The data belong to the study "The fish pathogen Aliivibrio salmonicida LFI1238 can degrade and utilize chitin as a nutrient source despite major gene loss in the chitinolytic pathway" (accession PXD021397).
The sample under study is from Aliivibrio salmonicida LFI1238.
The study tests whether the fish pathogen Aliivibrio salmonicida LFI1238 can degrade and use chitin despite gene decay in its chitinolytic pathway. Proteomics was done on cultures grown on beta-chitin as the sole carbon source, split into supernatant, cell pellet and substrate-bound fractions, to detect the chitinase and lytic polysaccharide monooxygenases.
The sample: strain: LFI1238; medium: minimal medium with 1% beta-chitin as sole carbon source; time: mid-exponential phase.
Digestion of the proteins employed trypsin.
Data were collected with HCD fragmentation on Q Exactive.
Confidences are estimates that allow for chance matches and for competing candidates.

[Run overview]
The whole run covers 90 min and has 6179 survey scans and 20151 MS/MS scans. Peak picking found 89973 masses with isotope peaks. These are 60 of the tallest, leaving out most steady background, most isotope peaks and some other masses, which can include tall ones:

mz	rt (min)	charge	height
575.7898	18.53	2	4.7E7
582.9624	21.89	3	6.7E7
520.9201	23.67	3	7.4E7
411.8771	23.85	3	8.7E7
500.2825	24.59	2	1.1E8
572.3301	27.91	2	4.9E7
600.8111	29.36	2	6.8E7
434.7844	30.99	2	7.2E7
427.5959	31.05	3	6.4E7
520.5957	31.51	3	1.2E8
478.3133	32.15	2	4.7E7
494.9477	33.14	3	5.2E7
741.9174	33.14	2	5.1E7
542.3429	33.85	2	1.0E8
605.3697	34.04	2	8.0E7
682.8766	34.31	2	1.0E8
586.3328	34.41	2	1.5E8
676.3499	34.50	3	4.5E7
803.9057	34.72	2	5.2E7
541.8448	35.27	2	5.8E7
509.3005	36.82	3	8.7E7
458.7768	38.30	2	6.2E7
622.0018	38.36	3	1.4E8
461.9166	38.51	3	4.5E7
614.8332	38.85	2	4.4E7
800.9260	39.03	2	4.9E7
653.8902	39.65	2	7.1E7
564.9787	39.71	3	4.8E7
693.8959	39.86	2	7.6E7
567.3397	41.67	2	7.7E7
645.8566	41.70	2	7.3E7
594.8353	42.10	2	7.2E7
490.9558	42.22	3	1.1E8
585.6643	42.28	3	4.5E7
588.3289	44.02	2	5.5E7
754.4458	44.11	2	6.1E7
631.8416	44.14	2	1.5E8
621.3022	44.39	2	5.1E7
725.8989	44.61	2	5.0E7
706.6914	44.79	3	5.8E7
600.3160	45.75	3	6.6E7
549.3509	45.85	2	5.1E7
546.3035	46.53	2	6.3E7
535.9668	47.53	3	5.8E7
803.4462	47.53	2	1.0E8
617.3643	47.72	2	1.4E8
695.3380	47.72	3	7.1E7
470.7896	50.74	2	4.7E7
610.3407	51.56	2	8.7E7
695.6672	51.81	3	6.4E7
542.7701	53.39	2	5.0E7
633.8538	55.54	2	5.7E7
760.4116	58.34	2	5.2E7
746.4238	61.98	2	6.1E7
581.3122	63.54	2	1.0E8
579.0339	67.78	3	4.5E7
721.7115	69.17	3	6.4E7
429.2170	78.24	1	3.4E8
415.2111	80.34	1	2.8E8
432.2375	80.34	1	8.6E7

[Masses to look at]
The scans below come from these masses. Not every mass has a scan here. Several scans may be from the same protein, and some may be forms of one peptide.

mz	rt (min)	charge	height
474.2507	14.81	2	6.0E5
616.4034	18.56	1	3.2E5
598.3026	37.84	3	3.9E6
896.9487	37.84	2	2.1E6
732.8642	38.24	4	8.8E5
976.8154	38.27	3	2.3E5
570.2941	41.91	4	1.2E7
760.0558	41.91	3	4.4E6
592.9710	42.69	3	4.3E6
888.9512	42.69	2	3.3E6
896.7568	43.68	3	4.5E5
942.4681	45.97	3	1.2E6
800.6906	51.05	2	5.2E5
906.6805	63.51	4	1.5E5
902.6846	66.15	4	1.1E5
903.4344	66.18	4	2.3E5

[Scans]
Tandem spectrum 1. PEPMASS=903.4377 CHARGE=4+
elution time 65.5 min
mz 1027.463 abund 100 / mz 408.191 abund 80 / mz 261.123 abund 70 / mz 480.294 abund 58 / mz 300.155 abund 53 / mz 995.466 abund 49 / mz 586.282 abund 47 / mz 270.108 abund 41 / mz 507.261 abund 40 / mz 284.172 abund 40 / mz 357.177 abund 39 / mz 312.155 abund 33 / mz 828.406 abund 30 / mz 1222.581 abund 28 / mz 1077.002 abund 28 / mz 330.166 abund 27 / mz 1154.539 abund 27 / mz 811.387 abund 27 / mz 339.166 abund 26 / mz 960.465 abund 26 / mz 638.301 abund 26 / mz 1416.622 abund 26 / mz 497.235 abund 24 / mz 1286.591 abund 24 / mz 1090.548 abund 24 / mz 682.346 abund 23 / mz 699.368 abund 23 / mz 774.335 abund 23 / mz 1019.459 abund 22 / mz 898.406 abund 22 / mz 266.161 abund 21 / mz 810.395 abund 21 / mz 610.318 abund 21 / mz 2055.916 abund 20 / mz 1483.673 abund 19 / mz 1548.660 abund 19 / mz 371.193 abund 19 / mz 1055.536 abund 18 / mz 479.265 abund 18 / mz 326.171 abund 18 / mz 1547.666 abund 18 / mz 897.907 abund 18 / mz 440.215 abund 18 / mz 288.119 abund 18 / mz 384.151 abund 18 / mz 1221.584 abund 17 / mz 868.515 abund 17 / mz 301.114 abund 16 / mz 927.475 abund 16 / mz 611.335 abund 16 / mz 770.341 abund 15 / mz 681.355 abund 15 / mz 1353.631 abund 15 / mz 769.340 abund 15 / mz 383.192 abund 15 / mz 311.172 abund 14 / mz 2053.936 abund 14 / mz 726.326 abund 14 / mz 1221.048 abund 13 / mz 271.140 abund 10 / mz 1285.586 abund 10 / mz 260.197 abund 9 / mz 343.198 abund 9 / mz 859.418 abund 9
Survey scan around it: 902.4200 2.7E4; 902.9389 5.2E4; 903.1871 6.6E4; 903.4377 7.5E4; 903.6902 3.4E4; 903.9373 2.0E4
First choice: AIDANTLEVQLDTAVPYFVMMMGHTTM[+15.9949]MPVHK at M+3
Assignment confidence: 0.95
Fragment assignments:
* 261.123 = internal PY
* 266.161 = y2-H2O
* 270.108 = internal DTA-H2O
* 284.172 = y2
* 288.119 = internal DTA
* 300.155 = b3
* 301.114 = internal DAN
* 312.155 = internal LDT-H2O
* 330.166 = internal LDT
* 339.166 = internal EVQ-H2O
* 343.198 = a4
* 357.177 = internal EVQ
* 371.193 = b4
* 408.191 = internal PYF
* 480.294 = y4
* 507.261 = internal VPYF
* 586.282 = b6
* 611.335 = y5
* 638.301 = internal PYFVM
* 681.355 = b7-H2O
* 682.346 = b7-NH3
* 699.368 = b7
* 769.340 = internal PYFVMM
* 770.341 = internal PYFVMM 13C
* 774.335 = y13^2+
* 810.395 = b8-H2O
* 811.387 = b8-NH3
* 828.406 = b8
* 859.418 = y7
* 927.475 = b9
* 960.465 = y8
* 995.466 = y17-CH4SO^2+
* 1027.463 = y17^2+
* 1055.536 = b10
* 1077.002 = y18^2+
* 1090.548 = y10-CH4SO
* 1154.539 = y10
* 1221.584 = y11-CH4SO
* 1222.581 = y11-CH4SO 13C
* 1285.586 = y11
* 1286.591 = y11 13C
* 1416.622 = y12
* 1483.673 = y13-CH4SO
* 1547.666 = y13
* 1548.660 = y13 13C
* 2053.936 = y17

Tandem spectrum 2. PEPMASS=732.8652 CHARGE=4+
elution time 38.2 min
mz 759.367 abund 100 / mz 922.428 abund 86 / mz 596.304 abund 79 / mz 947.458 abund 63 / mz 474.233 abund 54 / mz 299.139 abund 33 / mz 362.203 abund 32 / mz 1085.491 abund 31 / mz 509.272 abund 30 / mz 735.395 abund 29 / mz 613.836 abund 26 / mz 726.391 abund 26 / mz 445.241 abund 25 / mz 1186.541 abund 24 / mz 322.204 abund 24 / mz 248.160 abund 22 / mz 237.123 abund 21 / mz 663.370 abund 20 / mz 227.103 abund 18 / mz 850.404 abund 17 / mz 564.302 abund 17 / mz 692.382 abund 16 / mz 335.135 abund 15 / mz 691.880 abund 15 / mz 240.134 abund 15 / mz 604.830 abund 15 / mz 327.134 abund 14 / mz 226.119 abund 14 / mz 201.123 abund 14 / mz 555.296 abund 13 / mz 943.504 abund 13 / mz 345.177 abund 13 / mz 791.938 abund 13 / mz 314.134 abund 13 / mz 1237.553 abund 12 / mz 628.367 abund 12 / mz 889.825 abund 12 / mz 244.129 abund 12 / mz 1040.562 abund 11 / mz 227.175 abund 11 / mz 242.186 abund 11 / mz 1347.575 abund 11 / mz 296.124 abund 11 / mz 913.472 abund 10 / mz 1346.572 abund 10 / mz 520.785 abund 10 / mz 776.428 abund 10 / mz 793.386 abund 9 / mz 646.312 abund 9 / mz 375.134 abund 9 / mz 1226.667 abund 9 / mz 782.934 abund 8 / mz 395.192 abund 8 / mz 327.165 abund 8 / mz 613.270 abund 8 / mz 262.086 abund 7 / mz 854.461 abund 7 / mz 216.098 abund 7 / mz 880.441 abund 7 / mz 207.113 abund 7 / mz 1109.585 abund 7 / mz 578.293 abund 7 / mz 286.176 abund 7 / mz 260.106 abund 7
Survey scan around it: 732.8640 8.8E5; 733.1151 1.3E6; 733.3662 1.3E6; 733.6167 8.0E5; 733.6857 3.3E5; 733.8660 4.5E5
First choice: LKKEEPESVSVVGSLC[+57.0215]TYYYSFNTK
Assignment confidence: 0.99
Fragment assignments:
* 201.123 = internal SL
* 216.098 = internal NT
* 226.119 = internal VGS-H2O
* 227.103 = internal EP
* 242.186 = b2
* 244.129 = internal VGS
* 248.160 = y2
* 262.086 = internal C[+57.0215]T
* 286.176 = internal VSV
* 296.124 = internal PES-H2O
* 299.139 = internal YY-CO
* 314.134 = internal PES
* 327.134 = internal YY
* 345.177 = y3-NH3
* 362.203 = y3
* 509.272 = y4
* 520.785 = b9^2+
* 555.296 = b10-H2O^2+
* 564.302 = b10^2+
* 578.293 = y5-H2O
* 596.304 = y5
* 604.830 = b11-H2O^2+
* 613.836 = b11^2+
* 628.367 = b5
* 663.370 = b12^2+
* 691.880 = b13^2+
* 692.382 = b13^2+ 13C
* 726.391 = b14-H2O^2+
* 735.395 = b14^2+
* 759.367 = y6
* 782.934 = b15-H2O^2+
* 791.938 = b15^2+
* 854.461 = b7
* 913.472 = b17-H2O^2+
* 922.428 = y7
* 1040.562 = b9
* 1085.491 = y8
* 1109.585 = b10-H2O
* 1186.541 = y9
* 1226.667 = b11
* 1346.572 = y10
* 1347.575 = y10 13C
Likely interfering peptide: NGYLQC[+57.0215]GVSTGLPGFSNPNSK [z=3] - b3 335.135, y4 445.241, y6 646.312, y7 793.386, y8 850.404, y9 947.458

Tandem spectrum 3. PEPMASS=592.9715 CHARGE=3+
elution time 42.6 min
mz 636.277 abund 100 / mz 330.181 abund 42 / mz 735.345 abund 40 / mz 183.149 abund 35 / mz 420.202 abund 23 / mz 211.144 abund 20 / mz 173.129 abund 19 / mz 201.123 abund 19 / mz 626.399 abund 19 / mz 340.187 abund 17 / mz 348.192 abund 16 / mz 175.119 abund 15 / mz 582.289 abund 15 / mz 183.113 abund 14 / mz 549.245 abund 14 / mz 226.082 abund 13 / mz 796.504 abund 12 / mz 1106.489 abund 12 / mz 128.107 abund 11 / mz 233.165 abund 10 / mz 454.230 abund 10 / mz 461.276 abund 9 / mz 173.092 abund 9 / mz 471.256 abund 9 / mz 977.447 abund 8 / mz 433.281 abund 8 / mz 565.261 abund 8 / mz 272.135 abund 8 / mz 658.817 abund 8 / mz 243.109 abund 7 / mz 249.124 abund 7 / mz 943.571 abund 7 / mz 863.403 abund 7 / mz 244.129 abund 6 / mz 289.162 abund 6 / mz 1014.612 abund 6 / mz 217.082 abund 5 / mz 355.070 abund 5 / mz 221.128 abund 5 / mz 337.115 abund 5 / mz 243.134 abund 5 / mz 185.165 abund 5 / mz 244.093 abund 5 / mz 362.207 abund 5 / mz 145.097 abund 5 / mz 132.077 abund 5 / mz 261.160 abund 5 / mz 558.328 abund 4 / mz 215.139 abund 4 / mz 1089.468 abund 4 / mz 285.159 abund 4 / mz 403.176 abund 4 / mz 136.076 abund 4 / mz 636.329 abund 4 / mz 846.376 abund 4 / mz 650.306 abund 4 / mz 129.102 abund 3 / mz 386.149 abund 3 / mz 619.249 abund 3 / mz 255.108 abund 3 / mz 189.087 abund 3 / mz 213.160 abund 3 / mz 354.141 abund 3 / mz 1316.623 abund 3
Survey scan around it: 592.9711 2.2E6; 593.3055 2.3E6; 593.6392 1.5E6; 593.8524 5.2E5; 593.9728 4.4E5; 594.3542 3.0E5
First choice: VTFLPIENQVSEMNR
Assignment confidence: 0.99
Fragment assignments:
* 173.129 = a2
* 175.119 = y1
* 183.113 = b2-H2O
* 183.149 = internal LP-CO
* 189.087 = internal SE-CO
* 201.123 = b2
* 211.144 = internal LP
* 215.139 = internal IE-CO
* 217.082 = internal SE
* 221.128 = internal TF-CO
* 226.082 = internal EN-H2O
* 233.165 = internal FL-CO
* 243.109 = internal NQ
* 243.134 = internal IE
* 244.093 = internal EN
* 249.124 = internal TF
* 261.160 = internal FL
* 272.135 = y2-NH3
* 289.162 = y2
* 330.181 = b3-H2O
* 340.187 = internal PIE
* 348.192 = b3
* 362.207 = internal TFL
* 403.176 = y3-NH3
* 420.202 = y3
* 433.281 = a4
* 454.230 = internal PIEN
* 461.276 = b4
* 549.245 = y4
* 558.328 = b5
* 582.289 = internal PIENQ
* 619.249 = y5-NH3
* 636.277 = y5
* 650.306 = y11-NH3^2+
* 658.817 = y11^2+
* 735.345 = y6
* 846.376 = y7-NH3
* 863.403 = y7
* 977.447 = y8
* 1089.468 = y9-NH3
* 1106.489 = y9
* 1316.623 = y11

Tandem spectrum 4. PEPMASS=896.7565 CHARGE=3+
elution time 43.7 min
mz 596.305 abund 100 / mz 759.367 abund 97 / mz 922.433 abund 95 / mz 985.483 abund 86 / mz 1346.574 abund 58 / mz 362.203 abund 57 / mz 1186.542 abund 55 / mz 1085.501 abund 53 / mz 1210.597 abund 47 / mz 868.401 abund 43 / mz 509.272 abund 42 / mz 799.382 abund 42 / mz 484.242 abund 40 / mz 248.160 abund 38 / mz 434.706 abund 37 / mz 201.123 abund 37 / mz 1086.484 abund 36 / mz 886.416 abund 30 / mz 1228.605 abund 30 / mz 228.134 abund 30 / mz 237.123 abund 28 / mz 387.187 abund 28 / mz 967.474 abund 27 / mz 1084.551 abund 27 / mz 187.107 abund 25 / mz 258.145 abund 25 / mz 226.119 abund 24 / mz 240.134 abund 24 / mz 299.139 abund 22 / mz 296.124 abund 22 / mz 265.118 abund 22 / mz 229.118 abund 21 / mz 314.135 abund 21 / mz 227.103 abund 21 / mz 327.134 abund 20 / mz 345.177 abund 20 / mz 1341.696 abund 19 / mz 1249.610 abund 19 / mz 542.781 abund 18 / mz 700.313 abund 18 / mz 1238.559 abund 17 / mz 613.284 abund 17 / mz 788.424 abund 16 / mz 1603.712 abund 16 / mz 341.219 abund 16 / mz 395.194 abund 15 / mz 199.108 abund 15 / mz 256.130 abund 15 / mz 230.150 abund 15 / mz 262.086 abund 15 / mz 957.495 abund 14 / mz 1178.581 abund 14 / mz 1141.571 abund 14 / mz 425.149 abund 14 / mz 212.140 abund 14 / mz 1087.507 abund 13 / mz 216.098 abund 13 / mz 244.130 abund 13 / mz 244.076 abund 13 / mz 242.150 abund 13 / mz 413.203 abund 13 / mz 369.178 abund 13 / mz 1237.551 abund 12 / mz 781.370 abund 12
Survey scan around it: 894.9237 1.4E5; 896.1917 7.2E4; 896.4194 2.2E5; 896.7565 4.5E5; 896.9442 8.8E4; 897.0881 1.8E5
First choice: KEEPESVSVVGSLC[+57.0215]TYYYSFNTK at M+1
Assignment confidence: 0.99
Fragment assignments:
* 187.107 = internal SV
* 199.108 = internal EP-CO
* 201.123 = internal SL
* 216.098 = internal NT
* 226.119 = internal VGS-H2O
* 227.103 = internal EP
* 230.150 = a2
* 237.123 = internal TY-CO
* 240.134 = b2-H2O
* 244.076 = internal C[+57.0215]T-H2O
* 244.130 = internal VGS
* 248.160 = y2
* 258.145 = b2
* 262.086 = internal C[+57.0215]T
* 265.118 = internal TY
* 296.124 = internal PES-H2O
* 299.139 = internal YY-CO
* 314.135 = internal PES
* 327.134 = internal YY
* 345.177 = y3-NH3
* 362.203 = y3
* 369.178 = b3-H2O
* 387.187 = b3
* 413.203 = internal PESV
* 425.149 = internal C[+57.0215]TY
* 434.706 = b8-H2O^2+
* 484.242 = b4
* 509.272 = y4
* 542.781 = b10^2+
* 596.305 = y5
* 613.284 = b5
* 700.313 = b6
* 759.367 = y6
* 781.370 = b7-H2O
* 799.382 = b7
* 868.401 = b8-H2O
* 886.416 = b8
* 922.433 = y7
* 957.495 = a9
* 967.474 = b9-H2O
* 985.483 = b9
* 1084.551 = b10
* 1085.501 = y8
* 1141.571 = b11
* 1186.542 = y9
* 1210.597 = b12-H2O
* 1228.605 = b12
* 1341.696 = b13
* 1346.574 = y10
* 1603.712 = y13

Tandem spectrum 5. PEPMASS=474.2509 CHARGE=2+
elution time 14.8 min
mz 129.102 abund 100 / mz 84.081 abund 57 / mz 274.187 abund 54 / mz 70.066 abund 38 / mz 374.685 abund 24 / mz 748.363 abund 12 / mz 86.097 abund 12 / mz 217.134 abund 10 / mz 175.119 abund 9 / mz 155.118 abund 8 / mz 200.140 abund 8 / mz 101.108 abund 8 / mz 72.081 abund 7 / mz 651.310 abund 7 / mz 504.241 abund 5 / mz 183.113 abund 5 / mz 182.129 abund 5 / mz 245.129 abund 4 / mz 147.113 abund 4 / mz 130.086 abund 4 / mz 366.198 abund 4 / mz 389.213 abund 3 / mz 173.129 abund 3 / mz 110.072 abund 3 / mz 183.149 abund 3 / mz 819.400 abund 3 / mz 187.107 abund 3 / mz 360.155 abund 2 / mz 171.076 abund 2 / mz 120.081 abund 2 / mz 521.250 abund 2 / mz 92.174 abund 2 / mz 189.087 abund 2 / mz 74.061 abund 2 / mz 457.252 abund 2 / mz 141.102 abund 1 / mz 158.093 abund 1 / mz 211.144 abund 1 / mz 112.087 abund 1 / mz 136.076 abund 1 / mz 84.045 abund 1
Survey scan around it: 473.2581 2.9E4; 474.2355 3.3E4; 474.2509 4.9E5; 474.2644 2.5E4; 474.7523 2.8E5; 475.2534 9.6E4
First choice: KAPFDDVR
Assignment confidence: 0.99
Fragment assignments:
* 70.066 = immonium P
* 72.081 = immonium V
* 84.081 = immonium K-NH3
* 101.108 = a1
* 112.087 = immonium R-NH3
* 120.081 = immonium F
* 158.093 = y1-NH3
* 175.119 = y1
* 182.129 = b2-H2O
* 183.113 = b2-NH3
* 200.140 = b2
* 217.134 = internal PF-CO
* 245.129 = internal PF
* 274.187 = y2
* 360.155 = internal PFD
* 374.685 = y6^2+
* 389.213 = y3
* 504.241 = y4
* 651.310 = y5
* 748.363 = y6
* 819.400 = y7

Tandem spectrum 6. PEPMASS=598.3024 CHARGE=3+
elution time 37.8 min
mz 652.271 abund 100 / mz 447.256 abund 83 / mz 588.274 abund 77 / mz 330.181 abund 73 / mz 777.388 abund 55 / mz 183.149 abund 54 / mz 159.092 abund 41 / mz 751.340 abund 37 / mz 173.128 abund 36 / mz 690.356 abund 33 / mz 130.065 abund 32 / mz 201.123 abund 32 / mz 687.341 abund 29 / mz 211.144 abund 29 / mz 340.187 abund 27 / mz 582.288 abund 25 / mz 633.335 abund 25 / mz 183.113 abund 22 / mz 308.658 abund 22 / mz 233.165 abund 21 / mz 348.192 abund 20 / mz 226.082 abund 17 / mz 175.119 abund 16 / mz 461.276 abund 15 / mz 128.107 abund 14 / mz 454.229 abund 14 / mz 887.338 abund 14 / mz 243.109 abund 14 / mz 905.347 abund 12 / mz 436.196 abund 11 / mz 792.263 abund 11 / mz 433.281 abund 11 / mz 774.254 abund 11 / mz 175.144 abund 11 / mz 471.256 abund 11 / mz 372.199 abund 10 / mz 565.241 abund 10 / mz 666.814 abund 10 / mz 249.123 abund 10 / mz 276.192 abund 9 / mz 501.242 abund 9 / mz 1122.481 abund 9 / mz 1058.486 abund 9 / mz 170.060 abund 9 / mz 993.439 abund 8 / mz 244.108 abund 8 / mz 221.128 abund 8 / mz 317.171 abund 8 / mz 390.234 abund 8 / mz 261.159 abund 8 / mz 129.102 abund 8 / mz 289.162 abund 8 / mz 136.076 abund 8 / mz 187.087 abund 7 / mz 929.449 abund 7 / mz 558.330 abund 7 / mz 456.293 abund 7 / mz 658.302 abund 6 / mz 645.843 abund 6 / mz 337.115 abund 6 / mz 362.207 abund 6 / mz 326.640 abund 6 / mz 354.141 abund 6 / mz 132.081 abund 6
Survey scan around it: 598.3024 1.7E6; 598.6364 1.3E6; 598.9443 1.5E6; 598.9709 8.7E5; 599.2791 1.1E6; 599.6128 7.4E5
Relative to scan 3, the neutral mass is about 15.99 Da heavier. Shared peaks include scan 3's b2, b3, b4, b5, y1 and y2. Shifted by that mass: that scan's y3 to 436.196, y4 to 565.241, y5 to 652.271, y6 to 751.340, y8 to 993.439.
First choice: VTFLPIENQVSEM[+15.9949]NR
Assignment confidence: 0.99
Fragment assignments:
* 173.128 = a2
* 175.119 = y1
* 183.113 = b2-H2O
* 201.123 = b2
* 289.162 = y2
* 326.640 = y5^2+
* 330.181 = b3-H2O
* 340.187 = internal PIE
* 348.192 = b3
* 362.207 = internal TFL
* 372.199 = y3-CH4SO
* 433.281 = a4
* 436.196 = y3
* 454.229 = internal PIEN
* 461.276 = b4
* 501.242 = y4-CH4SO
* 558.330 = b5
* 565.241 = y4
* 582.288 = internal PIENQ
* 588.274 = y5-CH4SO
* 652.271 = y5
* 658.302 = y11-NH3^2+
* 666.814 = y11^2+
* 687.341 = y6-CH4SO
* 751.340 = y6
* 929.449 = y8-CH4SO
* 993.439 = y8
* 1058.486 = y9-CH4SO
* 1122.481 = y9

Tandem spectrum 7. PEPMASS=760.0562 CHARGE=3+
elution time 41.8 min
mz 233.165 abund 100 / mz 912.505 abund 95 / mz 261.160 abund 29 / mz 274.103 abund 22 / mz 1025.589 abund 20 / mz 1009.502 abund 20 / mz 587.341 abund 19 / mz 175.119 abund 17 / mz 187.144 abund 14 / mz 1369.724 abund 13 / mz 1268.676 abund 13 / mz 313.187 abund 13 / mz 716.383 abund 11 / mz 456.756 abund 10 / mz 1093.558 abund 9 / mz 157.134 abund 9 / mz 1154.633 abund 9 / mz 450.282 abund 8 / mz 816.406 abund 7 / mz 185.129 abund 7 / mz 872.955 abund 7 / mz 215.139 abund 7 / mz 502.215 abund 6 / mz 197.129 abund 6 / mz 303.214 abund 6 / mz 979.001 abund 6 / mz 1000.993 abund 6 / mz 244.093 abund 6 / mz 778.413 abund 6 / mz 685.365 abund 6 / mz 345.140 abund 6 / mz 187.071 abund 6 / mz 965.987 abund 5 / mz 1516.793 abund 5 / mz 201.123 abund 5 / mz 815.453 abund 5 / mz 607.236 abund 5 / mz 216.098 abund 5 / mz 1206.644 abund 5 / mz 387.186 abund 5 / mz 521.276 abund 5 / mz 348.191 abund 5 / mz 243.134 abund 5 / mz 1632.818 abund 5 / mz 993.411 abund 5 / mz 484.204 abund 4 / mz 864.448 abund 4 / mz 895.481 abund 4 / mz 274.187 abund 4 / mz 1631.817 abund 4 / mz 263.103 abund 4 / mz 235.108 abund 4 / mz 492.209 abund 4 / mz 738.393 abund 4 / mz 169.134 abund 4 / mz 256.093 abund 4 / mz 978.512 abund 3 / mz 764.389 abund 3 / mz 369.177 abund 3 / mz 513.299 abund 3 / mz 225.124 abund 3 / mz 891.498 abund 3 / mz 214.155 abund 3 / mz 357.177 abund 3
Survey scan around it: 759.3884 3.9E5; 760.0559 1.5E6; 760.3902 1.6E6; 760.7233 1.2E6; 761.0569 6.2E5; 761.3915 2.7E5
First choice: FLSGELDFTNELPVEHFKR
Assignment confidence: 0.99
Fragment assignments:
* 169.134 = internal PV-CO
* 175.119 = y1
* 187.071 = internal GE
* 197.129 = internal PV
* 201.123 = internal LS
* 215.139 = internal EL-CO
* 216.098 = internal TN
* 225.124 = internal EL-H2O
* 233.165 = a2
* 235.108 = internal DF-CO
* 243.134 = internal EL
* 244.093 = internal NE
* 256.093 = internal SGE-H2O
* 261.160 = b2
* 263.103 = internal DF
* 274.103 = internal SGE
* 303.214 = y2
* 345.140 = internal TNE
* 348.191 = b3
* 357.177 = internal NEL
* 387.186 = internal LSGE
* 450.282 = y3
* 456.756 = y7^2+
* 492.209 = internal FTNE
* 513.299 = y8^2+
* 587.341 = y4
* 685.365 = y11^2+
* 716.383 = y5
* 738.393 = internal PVEHFK
* 815.453 = y6
* 816.406 = y13^2+
* 864.448 = y14-NH3^2+
* 872.955 = y14^2+
* 895.481 = y7-NH3
* 912.505 = y7
* 965.987 = y16^2+
* 1000.993 = y17-NH3^2+
* 1009.502 = y17^2+
* 1025.589 = y8
* 1154.633 = y9
* 1268.676 = y10
* 1369.724 = y11
* 1516.793 = y12
* 1631.817 = y13
* 1632.818 = y13 13C

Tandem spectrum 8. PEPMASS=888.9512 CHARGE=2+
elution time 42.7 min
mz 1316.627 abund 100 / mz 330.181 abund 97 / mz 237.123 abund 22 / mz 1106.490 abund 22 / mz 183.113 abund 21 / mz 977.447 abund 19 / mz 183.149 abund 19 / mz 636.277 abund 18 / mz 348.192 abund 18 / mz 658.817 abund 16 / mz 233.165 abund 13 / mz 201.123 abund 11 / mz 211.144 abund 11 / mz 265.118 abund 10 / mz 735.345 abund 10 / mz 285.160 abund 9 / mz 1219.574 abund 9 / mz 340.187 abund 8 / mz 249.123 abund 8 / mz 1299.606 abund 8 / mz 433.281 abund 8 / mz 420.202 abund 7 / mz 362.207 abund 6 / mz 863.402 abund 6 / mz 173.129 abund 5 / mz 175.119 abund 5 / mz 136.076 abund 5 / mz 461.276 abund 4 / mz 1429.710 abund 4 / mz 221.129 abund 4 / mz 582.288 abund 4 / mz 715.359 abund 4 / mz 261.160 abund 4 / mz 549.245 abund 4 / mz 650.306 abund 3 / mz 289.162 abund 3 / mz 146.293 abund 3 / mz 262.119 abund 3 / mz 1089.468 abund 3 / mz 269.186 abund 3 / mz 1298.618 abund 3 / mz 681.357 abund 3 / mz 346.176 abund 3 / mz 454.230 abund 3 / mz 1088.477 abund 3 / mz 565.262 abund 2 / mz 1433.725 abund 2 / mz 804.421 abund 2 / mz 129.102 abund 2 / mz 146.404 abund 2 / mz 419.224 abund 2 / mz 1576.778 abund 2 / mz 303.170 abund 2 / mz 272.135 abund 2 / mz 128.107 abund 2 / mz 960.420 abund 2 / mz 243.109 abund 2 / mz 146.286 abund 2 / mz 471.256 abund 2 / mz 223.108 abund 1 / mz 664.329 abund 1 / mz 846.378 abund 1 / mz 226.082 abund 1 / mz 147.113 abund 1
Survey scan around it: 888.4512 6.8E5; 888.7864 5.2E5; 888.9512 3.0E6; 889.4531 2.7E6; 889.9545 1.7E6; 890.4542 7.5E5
Same neutral mass as scan 3, in a different charge state and at about the same time. Recurring here: scan 3's y4, y5, y6, y7, y8, y9, y11 and y11^2+.
First choice: VTFLPIENQVSEMNR
Assignment confidence: 0.99
Fragment assignments:
* 173.129 = a2
* 175.119 = y1
* 183.113 = b2-H2O
* 183.149 = internal LP-CO
* 201.123 = b2
* 211.144 = internal LP
* 221.129 = internal TF-CO
* 233.165 = internal FL-CO
* 243.109 = internal NQ
* 249.123 = internal TF
* 261.160 = internal FL
* 272.135 = y2-NH3
* 289.162 = y2
* 330.181 = b3-H2O
* 340.187 = internal PIE
* 348.192 = b3
* 362.207 = internal TFL
* 420.202 = y3
* 433.281 = a4
* 454.230 = internal PIEN
* 461.276 = b4
* 549.245 = y4
* 582.288 = internal PIENQ
* 636.277 = y5
* 650.306 = y11-NH3^2+
* 658.817 = y11^2+
* 681.357 = internal PIENQV
* 715.359 = y12^2+
* 735.345 = y6
* 846.378 = y7-NH3
* 863.402 = y7
* 960.420 = y8-NH3
* 977.447 = y8
* 1088.477 = y9-H2O
* 1089.468 = y9-NH3
* 1106.490 = y9
* 1219.574 = y10
* 1298.618 = y11-H2O
* 1299.606 = y11-NH3
* 1316.627 = y11
* 1429.710 = y12
* 1576.778 = y13

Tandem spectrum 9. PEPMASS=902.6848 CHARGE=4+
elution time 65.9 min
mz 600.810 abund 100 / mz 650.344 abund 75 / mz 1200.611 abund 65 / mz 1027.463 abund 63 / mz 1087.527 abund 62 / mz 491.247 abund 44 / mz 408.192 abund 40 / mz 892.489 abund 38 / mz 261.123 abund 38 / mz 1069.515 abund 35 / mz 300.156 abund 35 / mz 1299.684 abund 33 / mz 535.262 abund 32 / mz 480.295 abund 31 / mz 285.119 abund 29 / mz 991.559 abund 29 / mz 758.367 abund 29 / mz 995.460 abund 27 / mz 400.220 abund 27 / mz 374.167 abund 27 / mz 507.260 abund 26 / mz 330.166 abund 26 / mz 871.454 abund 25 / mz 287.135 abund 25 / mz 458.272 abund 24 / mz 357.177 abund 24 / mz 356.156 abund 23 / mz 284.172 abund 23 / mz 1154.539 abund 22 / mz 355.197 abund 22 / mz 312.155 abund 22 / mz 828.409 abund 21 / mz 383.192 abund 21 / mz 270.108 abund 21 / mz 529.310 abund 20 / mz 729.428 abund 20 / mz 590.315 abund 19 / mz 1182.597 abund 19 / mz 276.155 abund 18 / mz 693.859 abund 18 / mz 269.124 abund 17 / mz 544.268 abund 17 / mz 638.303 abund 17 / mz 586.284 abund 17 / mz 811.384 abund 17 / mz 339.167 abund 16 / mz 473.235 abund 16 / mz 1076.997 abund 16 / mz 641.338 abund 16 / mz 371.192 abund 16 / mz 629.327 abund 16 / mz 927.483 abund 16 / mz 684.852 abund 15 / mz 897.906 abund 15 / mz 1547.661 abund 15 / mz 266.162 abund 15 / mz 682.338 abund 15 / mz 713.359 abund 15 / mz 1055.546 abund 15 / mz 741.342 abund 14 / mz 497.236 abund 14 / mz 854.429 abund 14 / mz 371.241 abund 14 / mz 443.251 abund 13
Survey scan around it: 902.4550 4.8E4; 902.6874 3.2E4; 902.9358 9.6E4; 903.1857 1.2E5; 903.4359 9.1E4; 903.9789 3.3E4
First choice: AIDANTLEVQLDTAVPYFVMMMGHTTM[+15.9949]MPVHK
Assignment confidence: 0.45
Other contenders: AIDANTLEVQLDTAVPYFVMMMGHTTMM[+15.9949]PVHK 0.45
Fragment assignments for the leading candidate:
* 266.162 = y2-H2O
* 269.124 = internal ANT-H2O
* 284.172 = y2
* 287.135 = internal ANT
* 300.156 = b3
* 312.155 = internal LDT-H2O
* 330.166 = internal LDT
* 339.167 = internal EVQ-H2O
* 357.177 = internal EVQ
* 371.192 = b4
* 400.220 = internal ANTL
* 408.192 = internal PYF
* 443.251 = internal TLEV
* 480.295 = y4
* 507.260 = internal VPYF
* 586.284 = b6
* 638.303 = internal PYFVM
* 682.338 = b7-NH3
* 741.342 = y6-NH3
* 758.367 = y6
* 811.384 = b8-NH3
* 828.409 = b8
* 927.483 = b9
* 995.460 = y17-CH4SO^2+
* 1027.463 = y17^2+
* 1055.546 = b10
* 1076.997 = y18^2+
* 1154.539 = y10
* 1547.661 = y13

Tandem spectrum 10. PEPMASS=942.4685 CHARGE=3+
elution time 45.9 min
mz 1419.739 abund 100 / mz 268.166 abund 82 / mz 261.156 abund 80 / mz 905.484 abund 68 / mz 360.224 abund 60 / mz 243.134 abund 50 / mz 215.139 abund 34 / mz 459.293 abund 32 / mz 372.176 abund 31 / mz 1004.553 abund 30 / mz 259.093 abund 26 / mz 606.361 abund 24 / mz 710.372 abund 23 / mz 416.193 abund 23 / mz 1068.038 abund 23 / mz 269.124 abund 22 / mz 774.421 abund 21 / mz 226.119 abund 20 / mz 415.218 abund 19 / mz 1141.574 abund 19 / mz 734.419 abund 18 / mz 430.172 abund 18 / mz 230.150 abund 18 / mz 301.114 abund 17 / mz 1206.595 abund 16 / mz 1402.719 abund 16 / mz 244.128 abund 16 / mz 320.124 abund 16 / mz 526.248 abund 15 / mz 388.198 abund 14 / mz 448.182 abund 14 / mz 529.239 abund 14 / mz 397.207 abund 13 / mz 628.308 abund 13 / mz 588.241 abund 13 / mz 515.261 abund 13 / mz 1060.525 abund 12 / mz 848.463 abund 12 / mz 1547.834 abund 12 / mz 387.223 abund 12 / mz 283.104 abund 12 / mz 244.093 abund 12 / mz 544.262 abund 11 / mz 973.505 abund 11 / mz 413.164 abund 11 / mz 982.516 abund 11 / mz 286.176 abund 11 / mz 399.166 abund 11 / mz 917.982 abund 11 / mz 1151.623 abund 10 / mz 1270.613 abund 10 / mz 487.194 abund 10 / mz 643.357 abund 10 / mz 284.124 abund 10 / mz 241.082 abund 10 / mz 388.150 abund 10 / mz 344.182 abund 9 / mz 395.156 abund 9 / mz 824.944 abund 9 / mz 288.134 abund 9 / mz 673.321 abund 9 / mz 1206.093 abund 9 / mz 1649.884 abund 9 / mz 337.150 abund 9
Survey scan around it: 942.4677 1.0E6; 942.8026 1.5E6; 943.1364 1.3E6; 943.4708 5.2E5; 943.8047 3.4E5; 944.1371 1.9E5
First choice: ATIEEFGDQWTKPGNFVGNGAFVVNK
Assignment confidence: 0.99
Fragment assignments:
* 215.139 = internal TI
* 230.150 = y4^2+
* 241.082 = internal EE-H2O
* 243.134 = internal IE
* 244.093 = internal DQ
* 244.128 = y2-NH3
* 259.093 = internal EE
* 261.156 = y2
* 268.166 = b3-H2O
* 269.124 = internal PGN
* 286.176 = b3
* 288.134 = internal WT
* 301.114 = internal GDQ
* 320.124 = internal FGD
* 344.182 = internal TIE
* 360.224 = y3
* 372.176 = internal IEE
* 387.223 = a4
* 397.207 = b4-H2O
* 415.218 = b4
* 416.193 = internal QWT
* 430.172 = internal DQW
* 448.182 = internal FGDQ
* 459.293 = y4
* 487.194 = internal GDQW
* 515.261 = internal PGNFV
* 526.248 = b5-H2O
* 544.262 = b5
* 606.361 = y5
* 673.321 = b6-H2O
* 710.372 = y14^2+
* 734.419 = y7
* 774.421 = y15^2+
* 824.944 = y16^2+
* 848.463 = y8
* 905.484 = y9
* 917.982 = y17^2+
* 973.505 = y18-NH3^2+
* 1004.553 = y10
* 1068.038 = y20^2+
* 1141.574 = y21^2+
* 1151.623 = y11
* 1206.093 = y22^2+
* 1206.595 = y22^2+ 13C
* 1270.613 = y23^2+
* 1402.719 = y14-NH3
* 1419.739 = y14
* 1547.834 = y15

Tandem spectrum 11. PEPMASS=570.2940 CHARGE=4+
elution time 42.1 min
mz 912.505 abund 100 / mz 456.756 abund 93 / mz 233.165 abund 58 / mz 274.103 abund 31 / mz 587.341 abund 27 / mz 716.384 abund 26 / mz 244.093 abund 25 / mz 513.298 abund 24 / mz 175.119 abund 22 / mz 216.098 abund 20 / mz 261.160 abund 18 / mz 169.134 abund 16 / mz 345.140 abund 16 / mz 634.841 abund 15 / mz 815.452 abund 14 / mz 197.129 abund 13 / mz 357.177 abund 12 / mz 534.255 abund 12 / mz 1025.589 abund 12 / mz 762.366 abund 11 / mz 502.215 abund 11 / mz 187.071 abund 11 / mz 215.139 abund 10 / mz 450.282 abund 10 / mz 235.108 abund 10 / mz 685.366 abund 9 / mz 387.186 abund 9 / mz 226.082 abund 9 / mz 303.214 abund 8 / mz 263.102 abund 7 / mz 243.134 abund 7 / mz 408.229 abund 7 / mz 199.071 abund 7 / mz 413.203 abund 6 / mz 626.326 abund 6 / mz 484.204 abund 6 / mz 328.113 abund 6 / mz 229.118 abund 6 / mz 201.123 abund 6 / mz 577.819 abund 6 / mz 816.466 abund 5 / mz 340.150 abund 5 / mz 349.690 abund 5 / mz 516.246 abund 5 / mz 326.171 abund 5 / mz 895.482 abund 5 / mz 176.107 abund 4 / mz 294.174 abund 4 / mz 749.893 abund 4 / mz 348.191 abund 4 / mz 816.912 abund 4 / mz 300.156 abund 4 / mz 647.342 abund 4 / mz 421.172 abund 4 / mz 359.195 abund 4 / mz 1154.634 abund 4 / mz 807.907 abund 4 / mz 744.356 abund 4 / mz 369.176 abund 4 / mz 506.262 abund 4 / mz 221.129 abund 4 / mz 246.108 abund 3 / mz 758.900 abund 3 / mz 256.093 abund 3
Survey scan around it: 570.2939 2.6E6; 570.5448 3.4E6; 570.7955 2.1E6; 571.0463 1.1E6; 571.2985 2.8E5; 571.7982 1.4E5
The same neutral mass as scan 7, at another charge and at about the same time. The peaks in common include scan 7's y5, y6, y7, y7^2+, y8, y8^2+, y9 and y11^2+.
First choice: FLSGELDFTNELPVEHFKR
Assignment confidence: 0.99
Fragment assignments:
* 169.134 = internal PV-CO
* 175.119 = y1
* 187.071 = internal GE
* 197.129 = internal PV
* 201.123 = internal LS
* 215.139 = internal EL-CO
* 216.098 = internal TN
* 226.082 = internal NE-H2O
* 229.118 = internal LD
* 233.165 = a2
* 235.108 = internal DF-CO
* 243.134 = internal EL
* 244.093 = internal NE
* 256.093 = internal SGE-H2O
* 261.160 = b2
* 263.102 = internal DF
* 274.103 = internal SGE
* 294.174 = y4^2+
* 300.156 = internal GEL
* 303.214 = y2
* 326.171 = internal PVE
* 345.140 = internal TNE
* 348.191 = b3
* 349.690 = y5-H2O^2+
* 357.177 = internal NEL
* 387.186 = internal LSGE
* 408.229 = y6^2+
* 450.282 = y3
* 456.756 = y7^2+
* 506.262 = a5
* 513.298 = y8^2+
* 516.246 = b5-H2O
* 534.255 = b5
* 577.819 = y9^2+
* 587.341 = y4
* 626.326 = y10-NH3^2+
* 634.841 = y10^2+
* 647.342 = b6
* 685.366 = y11^2+
* 716.384 = y5
* 744.356 = b7-H2O
* 749.893 = y12-H2O^2+
* 758.900 = y12^2+
* 762.366 = b7
* 815.452 = y6
* 895.482 = y7-NH3
* 912.505 = y7
* 1025.589 = y8
* 1154.634 = y9

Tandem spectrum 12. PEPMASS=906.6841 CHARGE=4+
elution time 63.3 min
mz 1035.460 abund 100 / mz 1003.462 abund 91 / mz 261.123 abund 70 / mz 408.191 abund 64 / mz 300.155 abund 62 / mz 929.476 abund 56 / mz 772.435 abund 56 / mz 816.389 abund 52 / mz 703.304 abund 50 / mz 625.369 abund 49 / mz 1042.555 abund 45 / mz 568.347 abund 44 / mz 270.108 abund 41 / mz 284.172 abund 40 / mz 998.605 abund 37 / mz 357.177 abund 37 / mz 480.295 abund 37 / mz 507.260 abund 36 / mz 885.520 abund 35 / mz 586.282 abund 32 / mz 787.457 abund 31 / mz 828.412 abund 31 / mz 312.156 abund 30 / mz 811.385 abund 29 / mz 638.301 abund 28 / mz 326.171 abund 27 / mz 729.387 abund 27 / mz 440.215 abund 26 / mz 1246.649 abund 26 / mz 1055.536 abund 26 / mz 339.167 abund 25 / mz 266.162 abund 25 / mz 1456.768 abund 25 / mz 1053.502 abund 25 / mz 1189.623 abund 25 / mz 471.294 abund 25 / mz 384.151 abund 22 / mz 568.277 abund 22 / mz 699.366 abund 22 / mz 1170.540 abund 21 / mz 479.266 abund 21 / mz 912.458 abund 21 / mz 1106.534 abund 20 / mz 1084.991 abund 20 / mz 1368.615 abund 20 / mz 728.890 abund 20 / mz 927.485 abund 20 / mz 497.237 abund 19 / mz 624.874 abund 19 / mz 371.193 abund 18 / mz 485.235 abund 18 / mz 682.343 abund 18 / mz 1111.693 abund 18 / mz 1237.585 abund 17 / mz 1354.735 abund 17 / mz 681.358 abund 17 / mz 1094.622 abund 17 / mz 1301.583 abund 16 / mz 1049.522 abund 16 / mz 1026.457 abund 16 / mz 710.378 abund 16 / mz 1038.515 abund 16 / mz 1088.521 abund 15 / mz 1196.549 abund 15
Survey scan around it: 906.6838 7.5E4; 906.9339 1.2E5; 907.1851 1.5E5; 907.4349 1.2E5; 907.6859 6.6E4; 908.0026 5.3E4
First choice: AIDANTLEVQLDTAVPYFVMMMGHTTM[+15.9949]M[+15.9949]PVHK
Assignment confidence: 0.75
Other contenders: AIDANTLEVQLDTAVPYFVMMM[+15.9949]GHTTM[+15.9949]MPVHK 0.05
Fragment assignments for the leading candidate:
* 266.162 = y2-H2O
* 284.172 = y2
* 300.155 = b3
* 339.167 = internal EVQ-H2O
* 357.177 = internal EVQ
* 371.193 = b4
* 408.191 = internal PYF
* 480.295 = y4
* 485.235 = b5
* 507.260 = internal VPYF
* 568.277 = b6-H2O
* 586.282 = b6
* 638.301 = internal PYFVM
* 681.358 = b7-H2O
* 682.343 = b7-NH3
* 699.366 = b7
* 811.385 = b8-NH3
* 828.412 = b8
* 912.458 = y8-CH4SO
* 927.485 = b9
* 1003.462 = y17-CH4SO^2+
* 1026.457 = y17-H2O^2+
* 1035.460 = y17^2+
* 1038.515 = b10-NH3
* 1049.522 = y9-CH4SO
* 1055.536 = b10
* 1084.991 = y18^2+
* 1106.534 = y10-CH4SO
* 1170.540 = y10
* 1237.585 = y11-CH4SO
* 1301.583 = y11
* 1368.615 = y12-CH4SO

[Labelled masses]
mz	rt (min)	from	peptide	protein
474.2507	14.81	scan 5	KAPFDDVR	oppA
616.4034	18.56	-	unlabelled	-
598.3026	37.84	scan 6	VTFLPIENQVSEM[+15.9949]NR	oppA
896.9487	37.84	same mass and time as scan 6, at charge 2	VTFLPIENQVSEM[+15.9949]NR	oppA
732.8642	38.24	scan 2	LKKEEPESVSVVGSLC[+57.0215]TYYYSFNTK	oppA
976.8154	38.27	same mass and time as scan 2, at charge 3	LKKEEPESVSVVGSLC[+57.0215]TYYYSFNTK	oppA
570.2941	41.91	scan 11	FLSGELDFTNELPVEHFKR	oppA
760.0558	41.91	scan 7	FLSGELDFTNELPVEHFKR	oppA
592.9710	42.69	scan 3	VTFLPIENQVSEMNR	oppA
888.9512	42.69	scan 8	VTFLPIENQVSEMNR	oppA
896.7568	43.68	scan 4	KEEPESVSVVGSLC[+57.0215]TYYYSFNTK at M+1	oppA
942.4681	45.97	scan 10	ATIEEFGDQWTKPGNFVGNGAFVVNK	oppA
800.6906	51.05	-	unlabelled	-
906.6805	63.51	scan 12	AIDANTLEVQLDTAVPYFVMMMGHTTM[+15.9949]M[+15.9949]PVHK (uncertain)	oppA, if the peptide is right
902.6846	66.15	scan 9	AIDANTLEVQLDTAVPYFVMMMGHTTM[+15.9949]MPVHK (site uncertain)	oppA
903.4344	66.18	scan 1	AIDANTLEVQLDTAVPYFVMMMGHTTM[+15.9949]MPVHK at M+3	oppA

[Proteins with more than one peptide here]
- Scans 1, 2, 3, 4, 5, 6, 7, 8, 9, 10 and 11: 7 peptides of Oligopeptide transport system permease protein B (oppA, B6EH49). These scans cover residues 176-233 and 259-325 of its 554 residues. Scan 12 may belong here too.